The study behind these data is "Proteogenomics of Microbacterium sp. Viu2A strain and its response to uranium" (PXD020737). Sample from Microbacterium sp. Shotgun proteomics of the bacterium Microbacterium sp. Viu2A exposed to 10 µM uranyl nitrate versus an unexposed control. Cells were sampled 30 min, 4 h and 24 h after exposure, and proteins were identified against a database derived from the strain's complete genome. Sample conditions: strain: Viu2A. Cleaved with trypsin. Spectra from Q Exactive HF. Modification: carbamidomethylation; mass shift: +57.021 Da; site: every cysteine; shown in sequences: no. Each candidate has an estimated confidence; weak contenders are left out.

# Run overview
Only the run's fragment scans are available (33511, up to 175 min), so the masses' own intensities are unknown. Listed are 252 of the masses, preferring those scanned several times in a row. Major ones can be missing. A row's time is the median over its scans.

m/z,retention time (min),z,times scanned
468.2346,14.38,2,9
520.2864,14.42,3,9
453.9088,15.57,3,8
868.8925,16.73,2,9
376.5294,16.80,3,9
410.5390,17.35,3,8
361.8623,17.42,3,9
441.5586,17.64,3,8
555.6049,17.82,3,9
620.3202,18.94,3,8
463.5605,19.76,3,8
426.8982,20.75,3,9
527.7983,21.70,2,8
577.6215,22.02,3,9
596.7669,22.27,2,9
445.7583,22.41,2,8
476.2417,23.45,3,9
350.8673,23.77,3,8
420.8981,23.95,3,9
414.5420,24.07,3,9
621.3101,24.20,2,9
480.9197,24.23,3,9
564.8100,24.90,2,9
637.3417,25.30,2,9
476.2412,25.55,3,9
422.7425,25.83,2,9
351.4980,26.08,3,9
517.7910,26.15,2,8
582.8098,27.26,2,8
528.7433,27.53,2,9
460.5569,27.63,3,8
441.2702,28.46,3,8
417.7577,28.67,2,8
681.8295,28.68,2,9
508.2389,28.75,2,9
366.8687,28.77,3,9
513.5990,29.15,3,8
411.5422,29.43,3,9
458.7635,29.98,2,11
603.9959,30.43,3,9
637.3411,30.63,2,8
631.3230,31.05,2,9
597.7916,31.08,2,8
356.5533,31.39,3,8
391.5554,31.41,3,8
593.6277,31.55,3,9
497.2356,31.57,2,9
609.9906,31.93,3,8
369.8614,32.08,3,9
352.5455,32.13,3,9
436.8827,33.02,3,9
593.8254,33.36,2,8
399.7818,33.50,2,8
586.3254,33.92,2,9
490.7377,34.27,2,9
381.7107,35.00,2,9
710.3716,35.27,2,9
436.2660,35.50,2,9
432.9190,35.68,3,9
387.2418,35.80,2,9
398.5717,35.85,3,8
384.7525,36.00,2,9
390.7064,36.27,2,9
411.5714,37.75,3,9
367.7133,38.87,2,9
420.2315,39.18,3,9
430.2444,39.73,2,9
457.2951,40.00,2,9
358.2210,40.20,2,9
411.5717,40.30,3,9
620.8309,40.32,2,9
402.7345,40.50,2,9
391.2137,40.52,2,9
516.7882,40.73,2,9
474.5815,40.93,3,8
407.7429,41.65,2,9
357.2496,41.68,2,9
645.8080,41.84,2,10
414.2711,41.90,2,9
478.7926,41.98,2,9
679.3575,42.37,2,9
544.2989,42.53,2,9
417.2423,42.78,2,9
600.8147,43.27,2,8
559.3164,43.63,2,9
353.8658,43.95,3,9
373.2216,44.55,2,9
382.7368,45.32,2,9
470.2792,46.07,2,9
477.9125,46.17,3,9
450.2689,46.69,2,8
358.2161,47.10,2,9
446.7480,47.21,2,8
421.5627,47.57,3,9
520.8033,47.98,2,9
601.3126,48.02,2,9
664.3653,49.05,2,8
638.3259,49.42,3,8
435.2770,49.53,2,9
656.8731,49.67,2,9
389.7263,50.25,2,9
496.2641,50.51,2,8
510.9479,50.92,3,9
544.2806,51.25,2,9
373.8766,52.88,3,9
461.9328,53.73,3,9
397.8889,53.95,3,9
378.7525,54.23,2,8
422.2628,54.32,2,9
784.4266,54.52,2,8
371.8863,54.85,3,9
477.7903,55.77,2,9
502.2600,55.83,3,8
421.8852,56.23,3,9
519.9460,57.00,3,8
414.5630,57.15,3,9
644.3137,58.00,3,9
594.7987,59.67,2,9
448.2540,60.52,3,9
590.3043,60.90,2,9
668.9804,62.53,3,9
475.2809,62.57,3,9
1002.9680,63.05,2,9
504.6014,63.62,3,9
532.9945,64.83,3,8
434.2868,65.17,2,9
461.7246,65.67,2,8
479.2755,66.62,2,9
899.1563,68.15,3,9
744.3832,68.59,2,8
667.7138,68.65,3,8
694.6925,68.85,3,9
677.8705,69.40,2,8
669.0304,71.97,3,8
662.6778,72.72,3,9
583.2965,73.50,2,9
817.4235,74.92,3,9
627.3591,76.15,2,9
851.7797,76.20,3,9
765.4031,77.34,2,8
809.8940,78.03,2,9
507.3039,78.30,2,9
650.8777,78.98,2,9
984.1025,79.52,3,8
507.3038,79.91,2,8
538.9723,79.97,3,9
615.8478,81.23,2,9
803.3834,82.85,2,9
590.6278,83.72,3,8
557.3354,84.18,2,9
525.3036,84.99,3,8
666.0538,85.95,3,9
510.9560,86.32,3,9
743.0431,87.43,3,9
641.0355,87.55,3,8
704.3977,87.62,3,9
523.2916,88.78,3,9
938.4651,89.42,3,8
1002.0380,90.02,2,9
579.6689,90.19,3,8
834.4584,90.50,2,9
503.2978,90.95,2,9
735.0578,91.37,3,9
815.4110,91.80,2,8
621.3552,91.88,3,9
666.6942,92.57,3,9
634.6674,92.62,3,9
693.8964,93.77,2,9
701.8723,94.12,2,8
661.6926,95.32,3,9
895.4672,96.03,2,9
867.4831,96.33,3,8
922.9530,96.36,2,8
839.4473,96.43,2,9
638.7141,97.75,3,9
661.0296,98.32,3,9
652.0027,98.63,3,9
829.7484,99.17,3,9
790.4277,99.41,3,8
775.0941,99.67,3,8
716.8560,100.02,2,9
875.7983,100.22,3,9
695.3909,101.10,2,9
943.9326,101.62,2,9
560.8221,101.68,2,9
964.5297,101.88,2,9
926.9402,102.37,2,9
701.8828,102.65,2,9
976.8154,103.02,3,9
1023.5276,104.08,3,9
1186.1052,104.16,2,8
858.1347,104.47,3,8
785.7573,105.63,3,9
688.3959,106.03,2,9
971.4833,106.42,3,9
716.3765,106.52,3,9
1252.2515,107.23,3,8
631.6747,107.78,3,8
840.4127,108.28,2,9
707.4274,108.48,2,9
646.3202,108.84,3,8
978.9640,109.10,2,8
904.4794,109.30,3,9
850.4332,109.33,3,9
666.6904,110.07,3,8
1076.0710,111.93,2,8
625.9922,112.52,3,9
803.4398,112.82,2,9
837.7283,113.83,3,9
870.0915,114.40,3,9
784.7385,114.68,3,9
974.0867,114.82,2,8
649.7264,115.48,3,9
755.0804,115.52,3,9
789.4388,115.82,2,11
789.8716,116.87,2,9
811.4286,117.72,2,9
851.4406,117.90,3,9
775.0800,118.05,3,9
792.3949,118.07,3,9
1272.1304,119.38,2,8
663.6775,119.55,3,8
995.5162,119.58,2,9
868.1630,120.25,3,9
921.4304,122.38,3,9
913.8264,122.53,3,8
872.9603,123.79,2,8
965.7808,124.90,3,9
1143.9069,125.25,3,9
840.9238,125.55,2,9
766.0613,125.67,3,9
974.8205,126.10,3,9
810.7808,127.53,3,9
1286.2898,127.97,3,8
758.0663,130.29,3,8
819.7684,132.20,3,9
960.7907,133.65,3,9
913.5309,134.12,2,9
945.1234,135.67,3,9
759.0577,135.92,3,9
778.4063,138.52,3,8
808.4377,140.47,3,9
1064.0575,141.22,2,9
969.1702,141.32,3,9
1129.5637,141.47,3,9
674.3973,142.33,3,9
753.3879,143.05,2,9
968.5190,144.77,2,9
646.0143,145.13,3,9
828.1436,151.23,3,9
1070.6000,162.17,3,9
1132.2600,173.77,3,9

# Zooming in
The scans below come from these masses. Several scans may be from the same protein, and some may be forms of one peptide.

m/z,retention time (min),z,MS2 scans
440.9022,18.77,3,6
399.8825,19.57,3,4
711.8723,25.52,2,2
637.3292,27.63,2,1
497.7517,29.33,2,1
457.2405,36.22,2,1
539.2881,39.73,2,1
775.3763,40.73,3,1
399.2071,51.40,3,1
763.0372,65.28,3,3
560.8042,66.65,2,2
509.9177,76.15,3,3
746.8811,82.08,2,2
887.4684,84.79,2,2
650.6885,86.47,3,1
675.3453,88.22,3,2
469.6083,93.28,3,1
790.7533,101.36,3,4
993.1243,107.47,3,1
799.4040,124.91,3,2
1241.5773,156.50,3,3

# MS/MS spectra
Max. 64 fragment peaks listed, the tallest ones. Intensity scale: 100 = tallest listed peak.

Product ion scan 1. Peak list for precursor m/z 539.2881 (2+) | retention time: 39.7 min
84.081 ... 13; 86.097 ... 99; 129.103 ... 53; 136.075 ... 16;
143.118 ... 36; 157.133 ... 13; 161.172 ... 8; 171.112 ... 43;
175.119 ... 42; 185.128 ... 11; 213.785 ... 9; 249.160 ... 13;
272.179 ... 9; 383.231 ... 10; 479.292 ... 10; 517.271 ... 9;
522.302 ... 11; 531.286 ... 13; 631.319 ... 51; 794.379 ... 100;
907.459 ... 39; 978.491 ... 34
Best hit: VAIYNENVR
Assignment confidence: 0.99
Protein: SGNH/GDSL hydrolase family protein (F6W70_08090, A0AAD3ZZT0, Microbacterium maritypicum)
Labelled peaks: 86.10 (L/I immonium), 136.08 (Y immonium), 143.12 (a2), 157.13 (int AI-CO), 171.11 (b2), 175.12 (y1), 185.13 (int AI), 517.27 (y4), 631.32 (y5), 794.38 (y6), 907.46 (y7), 978.49 (y8)

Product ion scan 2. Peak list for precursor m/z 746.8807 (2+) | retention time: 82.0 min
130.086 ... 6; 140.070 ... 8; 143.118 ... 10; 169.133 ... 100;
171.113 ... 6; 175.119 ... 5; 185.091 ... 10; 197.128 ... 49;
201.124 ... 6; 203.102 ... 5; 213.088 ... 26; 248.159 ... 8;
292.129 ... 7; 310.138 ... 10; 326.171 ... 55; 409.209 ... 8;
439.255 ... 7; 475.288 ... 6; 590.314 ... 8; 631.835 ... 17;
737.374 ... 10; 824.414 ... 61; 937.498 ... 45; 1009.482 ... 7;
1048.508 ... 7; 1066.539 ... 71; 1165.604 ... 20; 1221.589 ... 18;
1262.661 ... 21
Best hit: ETPVELSFDQVTK
Assignment confidence: 0.99
Protein: Transcription termination/antitermination protein NusG (nusG, A0A4Y4B1A2, Microbacterium maritypicum)
Labelled peaks: 130.09 (y1-NH3), 169.13 (int PV-CO), 197.13 (int PV), 201.12 (int LS), 203.10 (a2), 213.09 (b2-H2O), 248.16 (y2), 310.14 (b3-H2O), 326.17 (int PVE), 409.21 (b4-H2O), 439.26 (int PVEL), 475.29 (y4), 590.31 (y5), 631.84 (y11++), 824.41 (y7), 937.50 (y8), 1066.54 (y9), 1165.60 (y10), 1262.66 (y11)

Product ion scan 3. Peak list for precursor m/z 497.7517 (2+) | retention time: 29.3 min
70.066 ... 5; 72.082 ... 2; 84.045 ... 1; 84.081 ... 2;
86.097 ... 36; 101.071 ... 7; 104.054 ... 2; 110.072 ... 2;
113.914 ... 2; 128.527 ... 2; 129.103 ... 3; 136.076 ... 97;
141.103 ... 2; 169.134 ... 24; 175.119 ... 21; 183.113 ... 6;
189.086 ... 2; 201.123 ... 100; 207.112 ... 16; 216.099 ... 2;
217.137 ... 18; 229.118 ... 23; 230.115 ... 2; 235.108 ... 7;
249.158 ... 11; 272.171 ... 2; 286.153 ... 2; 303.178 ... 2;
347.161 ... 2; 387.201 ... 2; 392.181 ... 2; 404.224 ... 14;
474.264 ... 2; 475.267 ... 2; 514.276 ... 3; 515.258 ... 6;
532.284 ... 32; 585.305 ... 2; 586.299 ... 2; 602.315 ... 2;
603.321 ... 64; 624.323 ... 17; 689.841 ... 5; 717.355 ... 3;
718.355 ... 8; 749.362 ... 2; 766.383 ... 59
Best hit: DLYAQTQR
Assignment confidence: 0.99
Protein: Uncharacterized protein (MLI01_31970, A0A4Y4BC04, Microbacterium maritypicum)
Labelled peaks: 84.05 (Q-NH3 immonium), 86.10 (L/I immonium), 101.07 (Q immonium), 136.08 (Y immonium), 175.12 (y1), 201.12 (a2), 207.11 (int YA-CO), 229.12 (b2), 230.12 (int QT), 235.11 (int YA), 286.15 (y2-NH3), 303.18 (y2), 387.20 (y3-NH3), 392.18 (b3), 404.22 (y3), 514.28 (y4-H2O), 515.26 (y4-NH3), 532.28 (y4), 585.31 (y5-H2O), 586.30 (y5-NH3), 603.32 (y5), 749.36 (y6-NH3), 766.38 (y6)

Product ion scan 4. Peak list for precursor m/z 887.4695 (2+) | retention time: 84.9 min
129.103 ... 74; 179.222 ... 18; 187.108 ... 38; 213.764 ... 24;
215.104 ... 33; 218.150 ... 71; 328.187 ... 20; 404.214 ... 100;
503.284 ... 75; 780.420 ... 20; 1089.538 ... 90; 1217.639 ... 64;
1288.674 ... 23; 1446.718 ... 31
Best hit: DVLGTAKDEAATVVGEAK
Assignment confidence: 0.90
Protein: Uncharacterized protein (MLI01_31970, A0A4Y4BC04, Microbacterium maritypicum)
Labelled peaks: 129.10 (y1-H2O), 187.11 (a2), 215.10 (b2), 218.15 (y2), 328.19 (b3), 404.21 (y4), 503.28 (y5), 780.42 (y16++), 1089.54 (y11), 1217.64 (y12), 1288.67 (y13)

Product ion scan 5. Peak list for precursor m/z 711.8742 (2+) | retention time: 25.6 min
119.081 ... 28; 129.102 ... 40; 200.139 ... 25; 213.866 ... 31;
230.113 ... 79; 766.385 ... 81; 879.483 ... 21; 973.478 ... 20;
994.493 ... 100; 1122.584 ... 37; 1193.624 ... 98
Best hit: TQAKDLYAQTQR
Assignment confidence: 0.90
Protein: Uncharacterized protein (MLI01_31970, A0A4Y4BC04, Microbacterium maritypicum)
Labelled peaks: 200.14 (int AK), 230.11 (b2), 766.39 (y6), 994.49 (y8), 1122.58 (y9), 1193.62 (y10)

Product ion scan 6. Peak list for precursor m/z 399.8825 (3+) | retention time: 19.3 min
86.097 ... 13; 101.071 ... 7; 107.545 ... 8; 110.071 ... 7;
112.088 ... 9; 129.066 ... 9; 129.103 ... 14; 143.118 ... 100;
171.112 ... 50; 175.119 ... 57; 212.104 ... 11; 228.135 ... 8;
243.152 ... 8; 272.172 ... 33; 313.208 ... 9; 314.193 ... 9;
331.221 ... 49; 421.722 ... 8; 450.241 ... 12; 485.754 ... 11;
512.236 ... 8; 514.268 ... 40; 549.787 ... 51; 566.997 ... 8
Best hit: VAGAGPGLEDRR
Assignment confidence: 0.99
Protein: Malate synthase A (aceB, A0ACD4B455, Microbacterium maritypicum)
Labelled peaks: 86.10 (L/I immonium), 101.07 (int AG-CO), 112.09 (R-NH3 immonium), 129.07 (int AG), 143.12 (a2), 171.11 (b2), 175.12 (y1), 212.10 (int GPG), 228.14 (b3), 313.21 (y2-H2O), 314.19 (y2-NH3), 331.22 (y2), 450.24 (y8++), 485.75 (y9++), 512.24 (int PGLED), 514.27 (y10++), 549.79 (y11++)

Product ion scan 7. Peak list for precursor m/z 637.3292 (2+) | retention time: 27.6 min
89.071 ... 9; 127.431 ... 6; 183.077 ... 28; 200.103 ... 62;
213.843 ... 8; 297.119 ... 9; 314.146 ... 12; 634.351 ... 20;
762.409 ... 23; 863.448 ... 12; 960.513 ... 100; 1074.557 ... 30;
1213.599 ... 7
Best hit: AQNPTGASLTASR
Assignment confidence: 0.90
Protein: Aminotransferase class I/II-fold pyridoxal phosphate-dependent enzyme (F6W70_08660, A0AAD3X787, Microbacterium maritypicum)
Labelled peaks: 183.08 (b2-NH3), 200.10 (b2), 297.12 (b3-NH3), 314.15 (b3), 634.35 (y6), 762.41 (y8), 863.45 (y9), 960.51 (y10), 1074.56 (y11)

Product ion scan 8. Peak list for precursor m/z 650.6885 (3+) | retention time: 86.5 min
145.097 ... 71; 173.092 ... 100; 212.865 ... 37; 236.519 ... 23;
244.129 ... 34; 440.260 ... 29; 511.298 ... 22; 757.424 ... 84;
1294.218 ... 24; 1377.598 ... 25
Best hit: TAALVAGFPEHVPGVTIDR
Assignment confidence: 0.60
Competing matches: anything else, probability 0.40
Protein: Acetyl-CoA acetyltransferase (atoB, A0A4Y4B6Y5, Microbacterium maritypicum), if the peptide is right
Labelled peaks: 145.10 (a2), 173.09 (b2), 244.13 (b3), 757.42 (y7)

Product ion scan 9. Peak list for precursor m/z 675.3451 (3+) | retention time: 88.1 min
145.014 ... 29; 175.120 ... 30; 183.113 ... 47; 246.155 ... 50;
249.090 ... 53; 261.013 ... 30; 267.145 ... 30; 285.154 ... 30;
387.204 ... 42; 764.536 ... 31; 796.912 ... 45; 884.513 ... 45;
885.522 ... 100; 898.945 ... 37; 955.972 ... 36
Best hit: INGFTAIIGDAYREQEAR
Assignment confidence: 0.90
Protein: Uncharacterized protein (NMQ05_08750, A0ACD4BAF7, Microbacterium maritypicum)
Labelled peaks: 175.12 (y1), 246.16 (y2), 267.15 (b3-H2O), 285.15 (b3), 796.91 (y14++), 898.95 (y16++), 955.97 (y17++)

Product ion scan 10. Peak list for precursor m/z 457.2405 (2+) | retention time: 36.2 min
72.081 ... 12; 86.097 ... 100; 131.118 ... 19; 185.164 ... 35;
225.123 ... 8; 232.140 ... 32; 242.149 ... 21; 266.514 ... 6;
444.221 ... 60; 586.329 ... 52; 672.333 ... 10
Best hit: IQIDPDGR
Assignment confidence: 0.90
Protein: SDR family oxidoreductase (PWF71_07030, A0AAJ6ASY0, Microbacterium maritypicum)
Labelled peaks: 86.10 (L/I immonium), 225.12 (b2-NH3), 232.14 (y2), 242.15 (b2), 444.22 (y4), 672.33 (y6)

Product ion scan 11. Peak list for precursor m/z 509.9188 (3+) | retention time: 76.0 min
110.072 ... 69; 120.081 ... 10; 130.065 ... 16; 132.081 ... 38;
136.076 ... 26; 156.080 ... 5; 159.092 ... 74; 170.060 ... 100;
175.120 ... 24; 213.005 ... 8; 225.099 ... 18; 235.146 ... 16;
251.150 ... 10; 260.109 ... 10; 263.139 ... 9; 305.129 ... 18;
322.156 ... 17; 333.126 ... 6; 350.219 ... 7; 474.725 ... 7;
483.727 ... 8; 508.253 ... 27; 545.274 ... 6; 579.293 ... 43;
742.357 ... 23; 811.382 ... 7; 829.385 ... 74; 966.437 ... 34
Best hit: WYVIHSYAGFER
Assignment confidence: 0.99
Protein: Transcription termination/antitermination protein NusG (nusG, A0A4Y4B1A2, Microbacterium maritypicum)
Labelled peaks: 110.07 (H immonium), 120.08 (F immonium), 136.08 (Y immonium), 159.09 (W immonium), 175.12 (y1), 225.10 (int HS), 235.15 (int YV-CO), 251.15 (int IH), 263.14 (int YV), 322.16 (a2), 350.22 (int VIH), 474.73 (y8-H2O++), 483.73 (y8++), 508.25 (y4), 579.29 (y5), 742.36 (y6), 811.38 (y7-H2O), 829.39 (y7), 966.44 (y8)

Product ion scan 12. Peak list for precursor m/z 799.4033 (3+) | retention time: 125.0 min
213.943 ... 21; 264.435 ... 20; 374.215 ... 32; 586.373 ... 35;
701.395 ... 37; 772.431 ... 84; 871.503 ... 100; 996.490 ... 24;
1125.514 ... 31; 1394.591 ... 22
Best hit: LTVHDLSEDDAESLVADLVAAGR
Assignment confidence: 0.45
Competing matches: LTVHDLSDDEAESLVADLVAAGR, probability 0.40
More than one sequence is compatible with the scan.
Labelled peaks (top candidate): 374.22 (y4), 586.37 (y6), 701.40 (y7), 772.43 (y8), 871.50 (y9), 1125.51 (b10)

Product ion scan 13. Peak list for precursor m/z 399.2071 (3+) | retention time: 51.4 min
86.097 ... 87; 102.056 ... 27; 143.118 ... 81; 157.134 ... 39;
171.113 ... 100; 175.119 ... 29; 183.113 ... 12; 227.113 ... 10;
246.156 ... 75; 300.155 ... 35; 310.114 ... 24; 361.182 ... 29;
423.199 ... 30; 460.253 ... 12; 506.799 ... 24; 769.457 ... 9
Best hit: GHDILAEVDAR
Assignment confidence: 0.99
Protein: Uncharacterized protein (NMQ05_08750, A0ACD4BAF7, Microbacterium maritypicum)
Labelled peaks: 86.10 (L/I immonium), 102.06 (E immonium), 175.12 (y1), 246.16 (y2), 300.16 (int AEV), 310.11 (b3), 361.18 (y3), 423.20 (b4), 460.25 (y4)

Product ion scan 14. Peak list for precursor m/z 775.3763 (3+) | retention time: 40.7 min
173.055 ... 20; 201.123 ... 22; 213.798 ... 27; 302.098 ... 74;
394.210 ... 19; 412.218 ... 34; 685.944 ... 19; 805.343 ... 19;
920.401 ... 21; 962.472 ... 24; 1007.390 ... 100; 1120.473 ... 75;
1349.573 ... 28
Best hit: GDEVTGVIRNPEHSSDVEAGGAK
Assignment confidence: 0.60
Competing matches: anything else, probability 0.40
Protein: SDR family oxidoreductase (PWF71_07030, A0AAJ6ASY0, Microbacterium maritypicum), if the peptide is right
Labelled peaks: 173.06 (b2), 201.12 (y2-NH3), 302.10 (b3), 962.47 (y19++)

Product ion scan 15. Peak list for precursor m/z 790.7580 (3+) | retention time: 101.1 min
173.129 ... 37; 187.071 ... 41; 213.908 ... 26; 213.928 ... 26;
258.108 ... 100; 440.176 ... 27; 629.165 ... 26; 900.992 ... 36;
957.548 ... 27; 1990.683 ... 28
Best hit: GEDAATTLLDIIAENVDRVAGVK
Assignment confidence: 0.60
Competing matches: anything else, probability 0.40
Protein: Dihydrodipicolinate synthase family protein (NS220_07990, A0A147EXM4, Microbacterium testaceum), if the peptide is right
Labelled peaks: 187.07 (b2), 957.55 (y9)

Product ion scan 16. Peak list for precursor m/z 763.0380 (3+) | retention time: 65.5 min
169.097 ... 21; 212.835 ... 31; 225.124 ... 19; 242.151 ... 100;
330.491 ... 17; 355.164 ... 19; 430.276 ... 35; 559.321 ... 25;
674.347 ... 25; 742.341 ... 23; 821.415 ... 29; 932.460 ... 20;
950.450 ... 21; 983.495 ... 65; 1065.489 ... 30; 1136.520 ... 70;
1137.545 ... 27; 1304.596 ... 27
Best hit: LQAAERGEQPAADEFDEALAR
Assignment confidence: 0.90
Protein: Zinc-dependent metalloprotease (PWF71_10885, A0AAJ5SHG7, Microbacterium maritypicum)
Labelled peaks: 169.10 (int PA), 225.12 (b2-NH3), 242.15 (b2), 355.16 (int EQP), 430.28 (y4), 559.32 (y5), 674.35 (y6), 821.42 (y7), 932.46 (y8-H2O), 950.45 (y8), 983.50 (b9), 1065.49 (y9), 1136.52 (y10), 1304.60 (y12)

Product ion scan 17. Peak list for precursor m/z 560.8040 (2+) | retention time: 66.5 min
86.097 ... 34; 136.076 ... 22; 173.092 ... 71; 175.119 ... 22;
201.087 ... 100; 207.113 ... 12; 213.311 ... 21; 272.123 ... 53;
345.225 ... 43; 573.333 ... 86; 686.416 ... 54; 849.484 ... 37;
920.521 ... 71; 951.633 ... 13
Best hit: AEAYIIDAVR
Assignment confidence: 0.99
Protein: Acetyl-CoA acetyltransferase (atoB, A0A4Y4B6Y5, Microbacterium maritypicum)
Labelled peaks: 86.10 (L/I immonium), 136.08 (Y immonium), 173.09 (a2), 175.12 (y1), 201.09 (b2), 272.12 (b3), 345.23 (y3), 573.33 (y5), 686.42 (y6), 849.48 (y7), 920.52 (y8)

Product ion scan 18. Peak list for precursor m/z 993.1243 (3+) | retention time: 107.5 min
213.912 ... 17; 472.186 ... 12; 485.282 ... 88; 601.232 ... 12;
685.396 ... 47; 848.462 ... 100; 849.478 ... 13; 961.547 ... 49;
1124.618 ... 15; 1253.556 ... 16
Best hit: GVGASTAVTCYDAPQMDEYLYSIPAAAR
Assignment confidence: 0.60
Competing matches: anything else, probability 0.40
Protein: Alpha/beta hydrolase (F6W70_03635, A0AAD3ZZB6, Microbacterium maritypicum), if the peptide is right
Labelled peaks: 472.19 (int PQMD), 485.28 (y5), 601.23 (int PQMDE), 685.40 (y7), 848.46 (y8), 961.55 (y9), 1124.62 (y10), 1253.56 (b13)

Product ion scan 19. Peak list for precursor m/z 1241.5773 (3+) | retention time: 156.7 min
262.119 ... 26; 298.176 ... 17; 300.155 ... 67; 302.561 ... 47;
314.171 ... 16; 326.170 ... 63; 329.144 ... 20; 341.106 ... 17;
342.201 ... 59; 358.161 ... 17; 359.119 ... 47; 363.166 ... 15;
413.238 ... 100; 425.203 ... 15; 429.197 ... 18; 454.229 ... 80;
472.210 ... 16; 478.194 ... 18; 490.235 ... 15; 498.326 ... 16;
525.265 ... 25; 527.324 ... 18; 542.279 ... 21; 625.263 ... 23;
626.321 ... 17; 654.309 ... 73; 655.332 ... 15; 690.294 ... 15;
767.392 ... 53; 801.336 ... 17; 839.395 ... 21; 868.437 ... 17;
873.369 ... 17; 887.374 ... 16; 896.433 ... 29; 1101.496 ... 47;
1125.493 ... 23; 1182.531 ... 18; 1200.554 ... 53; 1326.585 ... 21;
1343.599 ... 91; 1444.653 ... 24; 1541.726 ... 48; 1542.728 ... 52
Best hit: LIDALEDSEDVQNVFTNFDLTPEVQAELENDEA
Assignment confidence: 0.90
Protein: Probable transcriptional regulatory protein F6W70_08635 (F6W70_08635, A0A4Y4BB00, Microbacterium maritypicum)
Labelled peaks: 300.16 (int IDA), 314.17 (int ALE), 326.17 (int PEV), 329.14 (int QAE), 341.11 (int END-H2O), 342.20 (b3), 358.16 (int LED), 359.12 (int END), 363.17 (int FTN), 413.24 (b4), 429.20 (int DALE), 454.23 (int PEVQ), 478.19 (int TNFD), 525.27 (int PEVQA), 654.31 (int PEVQAE), 690.29 (y6), 801.34 (y7-H2O), 1101.50 (b10), 1182.53 (b11-H2O), 1200.55 (b11), 1326.59 (y12-NH3), 1343.60 (y12), 1444.65 (y13), 1541.73 (b14), 1542.73 (b14 M+1)

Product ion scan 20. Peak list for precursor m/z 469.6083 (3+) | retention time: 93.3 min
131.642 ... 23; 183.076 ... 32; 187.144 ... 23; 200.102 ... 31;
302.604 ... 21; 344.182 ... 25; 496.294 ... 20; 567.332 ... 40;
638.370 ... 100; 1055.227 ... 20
Best hit: AQTLELIAAALHR
Assignment confidence: 0.90
Protein: LLM class flavin-dependent oxidoreductase (F6W70_01985, A0AAD3ZZA0, Microbacterium maritypicum)
Labelled peaks: 183.08 (b2-NH3), 200.10 (b2), 344.18 (int TLE), 496.29 (y4), 567.33 (y5), 638.37 (y6)

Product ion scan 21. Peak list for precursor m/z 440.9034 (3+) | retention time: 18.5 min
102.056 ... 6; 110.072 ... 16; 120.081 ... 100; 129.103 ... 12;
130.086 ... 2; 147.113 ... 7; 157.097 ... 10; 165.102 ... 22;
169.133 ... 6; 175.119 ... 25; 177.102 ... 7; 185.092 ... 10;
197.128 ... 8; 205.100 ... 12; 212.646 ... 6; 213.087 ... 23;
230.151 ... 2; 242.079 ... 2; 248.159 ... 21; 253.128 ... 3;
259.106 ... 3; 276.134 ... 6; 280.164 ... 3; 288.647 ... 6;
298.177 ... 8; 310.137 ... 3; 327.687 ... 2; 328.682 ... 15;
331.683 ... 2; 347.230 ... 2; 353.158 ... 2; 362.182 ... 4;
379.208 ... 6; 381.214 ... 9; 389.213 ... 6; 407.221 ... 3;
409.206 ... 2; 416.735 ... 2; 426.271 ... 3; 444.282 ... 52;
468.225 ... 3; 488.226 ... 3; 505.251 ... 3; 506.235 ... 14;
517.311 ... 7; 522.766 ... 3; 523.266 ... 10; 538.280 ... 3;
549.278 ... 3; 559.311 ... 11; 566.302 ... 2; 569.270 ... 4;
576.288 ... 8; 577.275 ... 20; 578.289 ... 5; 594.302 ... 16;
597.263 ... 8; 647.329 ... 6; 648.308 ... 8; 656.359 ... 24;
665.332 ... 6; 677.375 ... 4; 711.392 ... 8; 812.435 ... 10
Best hit: QIHSGAAPDPVTK
Assignment confidence: 0.99
Protein: Bifunctional o-acetylhomoserine/o-acetylserine sulfhydrylase (PWF71_10400, A0AAJ5SJU6, Microbacterium maritypicum)
Labelled peaks: 110.07 (H immonium), 129.10 (y1-H2O), 130.09 (y1-NH3), 147.11 (y1), 169.13 (int PV-CO), 185.09 (int PD-CO), 197.13 (int PV), 213.09 (int PD), 230.15 (y2-H2O), 248.16 (y2), 253.13 (b5-H2O++), 280.16 (int PVT-H2O), 288.65 (b6-H2O++), 298.18 (int PVT), 310.14 (int PDP), 328.68 (y6++), 347.23 (y3), 353.16 (int HSGA), 362.18 (b3-NH3), 379.21 (b3), 409.21 (int PDPV), 426.27 (y4-H2O), 444.28 (y4), 505.25 (b5-H2O), 506.24 (b5-NH3), 523.27 (b5), 559.31 (y5), 566.30 (a6), 576.29 (b6-H2O), 577.28 (b6-NH3), 594.30 (b6), 647.33 (b7-H2O), 648.31 (b7-NH3), 656.36 (y6), 665.33 (b7)
Probably co-isolated: FQTMTGHKVDR, charge 3, m/z 440.56; its peaks: 175.12 (y1), 276.13 (b2), 389.21 (y3), 517.31 (y4), 711.39 (y6), 812.44 (y7)

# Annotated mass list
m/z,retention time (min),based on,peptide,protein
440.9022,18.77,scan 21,QIHSGAAPDPVTK,Bifunctional o-acetylhomoserine/o-acetylserine sulfhydrylase (A0AAJ5SJU6)
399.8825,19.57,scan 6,VAGAGPGLEDRR,aceB
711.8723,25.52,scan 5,TQAKDLYAQTQR,Uncharacterized protein (A0A4Y4BC04)
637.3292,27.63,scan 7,AQNPTGASLTASR,Aminotransferase class I/II-fold pyridoxal phosphate-dependent enzyme (A0AAD3X787)
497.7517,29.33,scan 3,DLYAQTQR,Uncharacterized protein (A0A4Y4BC04)
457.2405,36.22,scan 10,IQIDPDGR,SDR family oxidoreductase (A0AAJ6ASY0)
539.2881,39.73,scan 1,VAIYNENVR,SGNH/GDSL hydrolase family protein (A0AAD3ZZT0)
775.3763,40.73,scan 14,GDEVTGVIRNPEHSSDVEAGGAK (uncertain),"SDR family oxidoreductase (A0AAJ6ASY0), if the peptide is right"
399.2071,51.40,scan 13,GHDILAEVDAR,Uncharacterized protein (A0ACD4BAF7)
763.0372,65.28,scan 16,LQAAERGEQPAADEFDEALAR,Zinc-dependent metalloprotease (A0AAJ5SHG7)
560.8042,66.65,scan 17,AEAYIIDAVR,atoB
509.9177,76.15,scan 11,WYVIHSYAGFER,nusG
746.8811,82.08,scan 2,ETPVELSFDQVTK,nusG
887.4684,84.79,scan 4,DVLGTAKDEAATVVGEAK,Uncharacterized protein (A0A4Y4BC04)
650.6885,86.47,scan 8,TAALVAGFPEHVPGVTIDR (uncertain),"atoB, if the peptide is right"
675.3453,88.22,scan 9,INGFTAIIGDAYREQEAR,Uncharacterized protein (A0ACD4BAF7)
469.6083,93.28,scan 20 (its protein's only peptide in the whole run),AQTLELIAAALHR,LLM class flavin-dependent oxidoreductase (A0AAD3ZZA0) (rests on one peptide)
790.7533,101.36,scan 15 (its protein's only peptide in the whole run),GEDAATTLLDIIAENVDRVAGVK (uncertain),"Dihydrodipicolinate synthase family protein (A0A147EXM4), if the peptide is right (rests on one peptide)"
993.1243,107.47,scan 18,GVGASTAVTCYDAPQMDEYLYSIPAAAR (uncertain),"Alpha/beta hydrolase (A0AAD3ZZB6), if the peptide is right"
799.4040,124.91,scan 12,LTVHDLSEDDAESLVADLVAAGR (only a guess),-
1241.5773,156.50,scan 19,LIDALEDSEDVQNVFTNFDLTPEVQAELENDEA,Probable transcriptional regulatory protein F6W70_08635 (A0A4Y4BB00)

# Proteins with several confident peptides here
- Scans 2 and 11: 2 peptides of Transcription termination/antitermination protein NusG (nusG, A0A4Y4B1A2, Microbacterium maritypicum). These scans cover residues 158-169 and 333-345 of its 347 residues.
- Scans 3, 4 and 5: 3 peptides of Uncharacterized protein (MLI01_31970, A0A4Y4BC04, Microbacterium maritypicum). These scans cover residues 44-73 of its 231 residues.
- Scans 9 and 13: 2 peptides of Uncharacterized protein (NMQ05_08750, A0ACD4BAF7, Microbacterium maritypicum). These scans cover residues 27-55 of its 62 residues.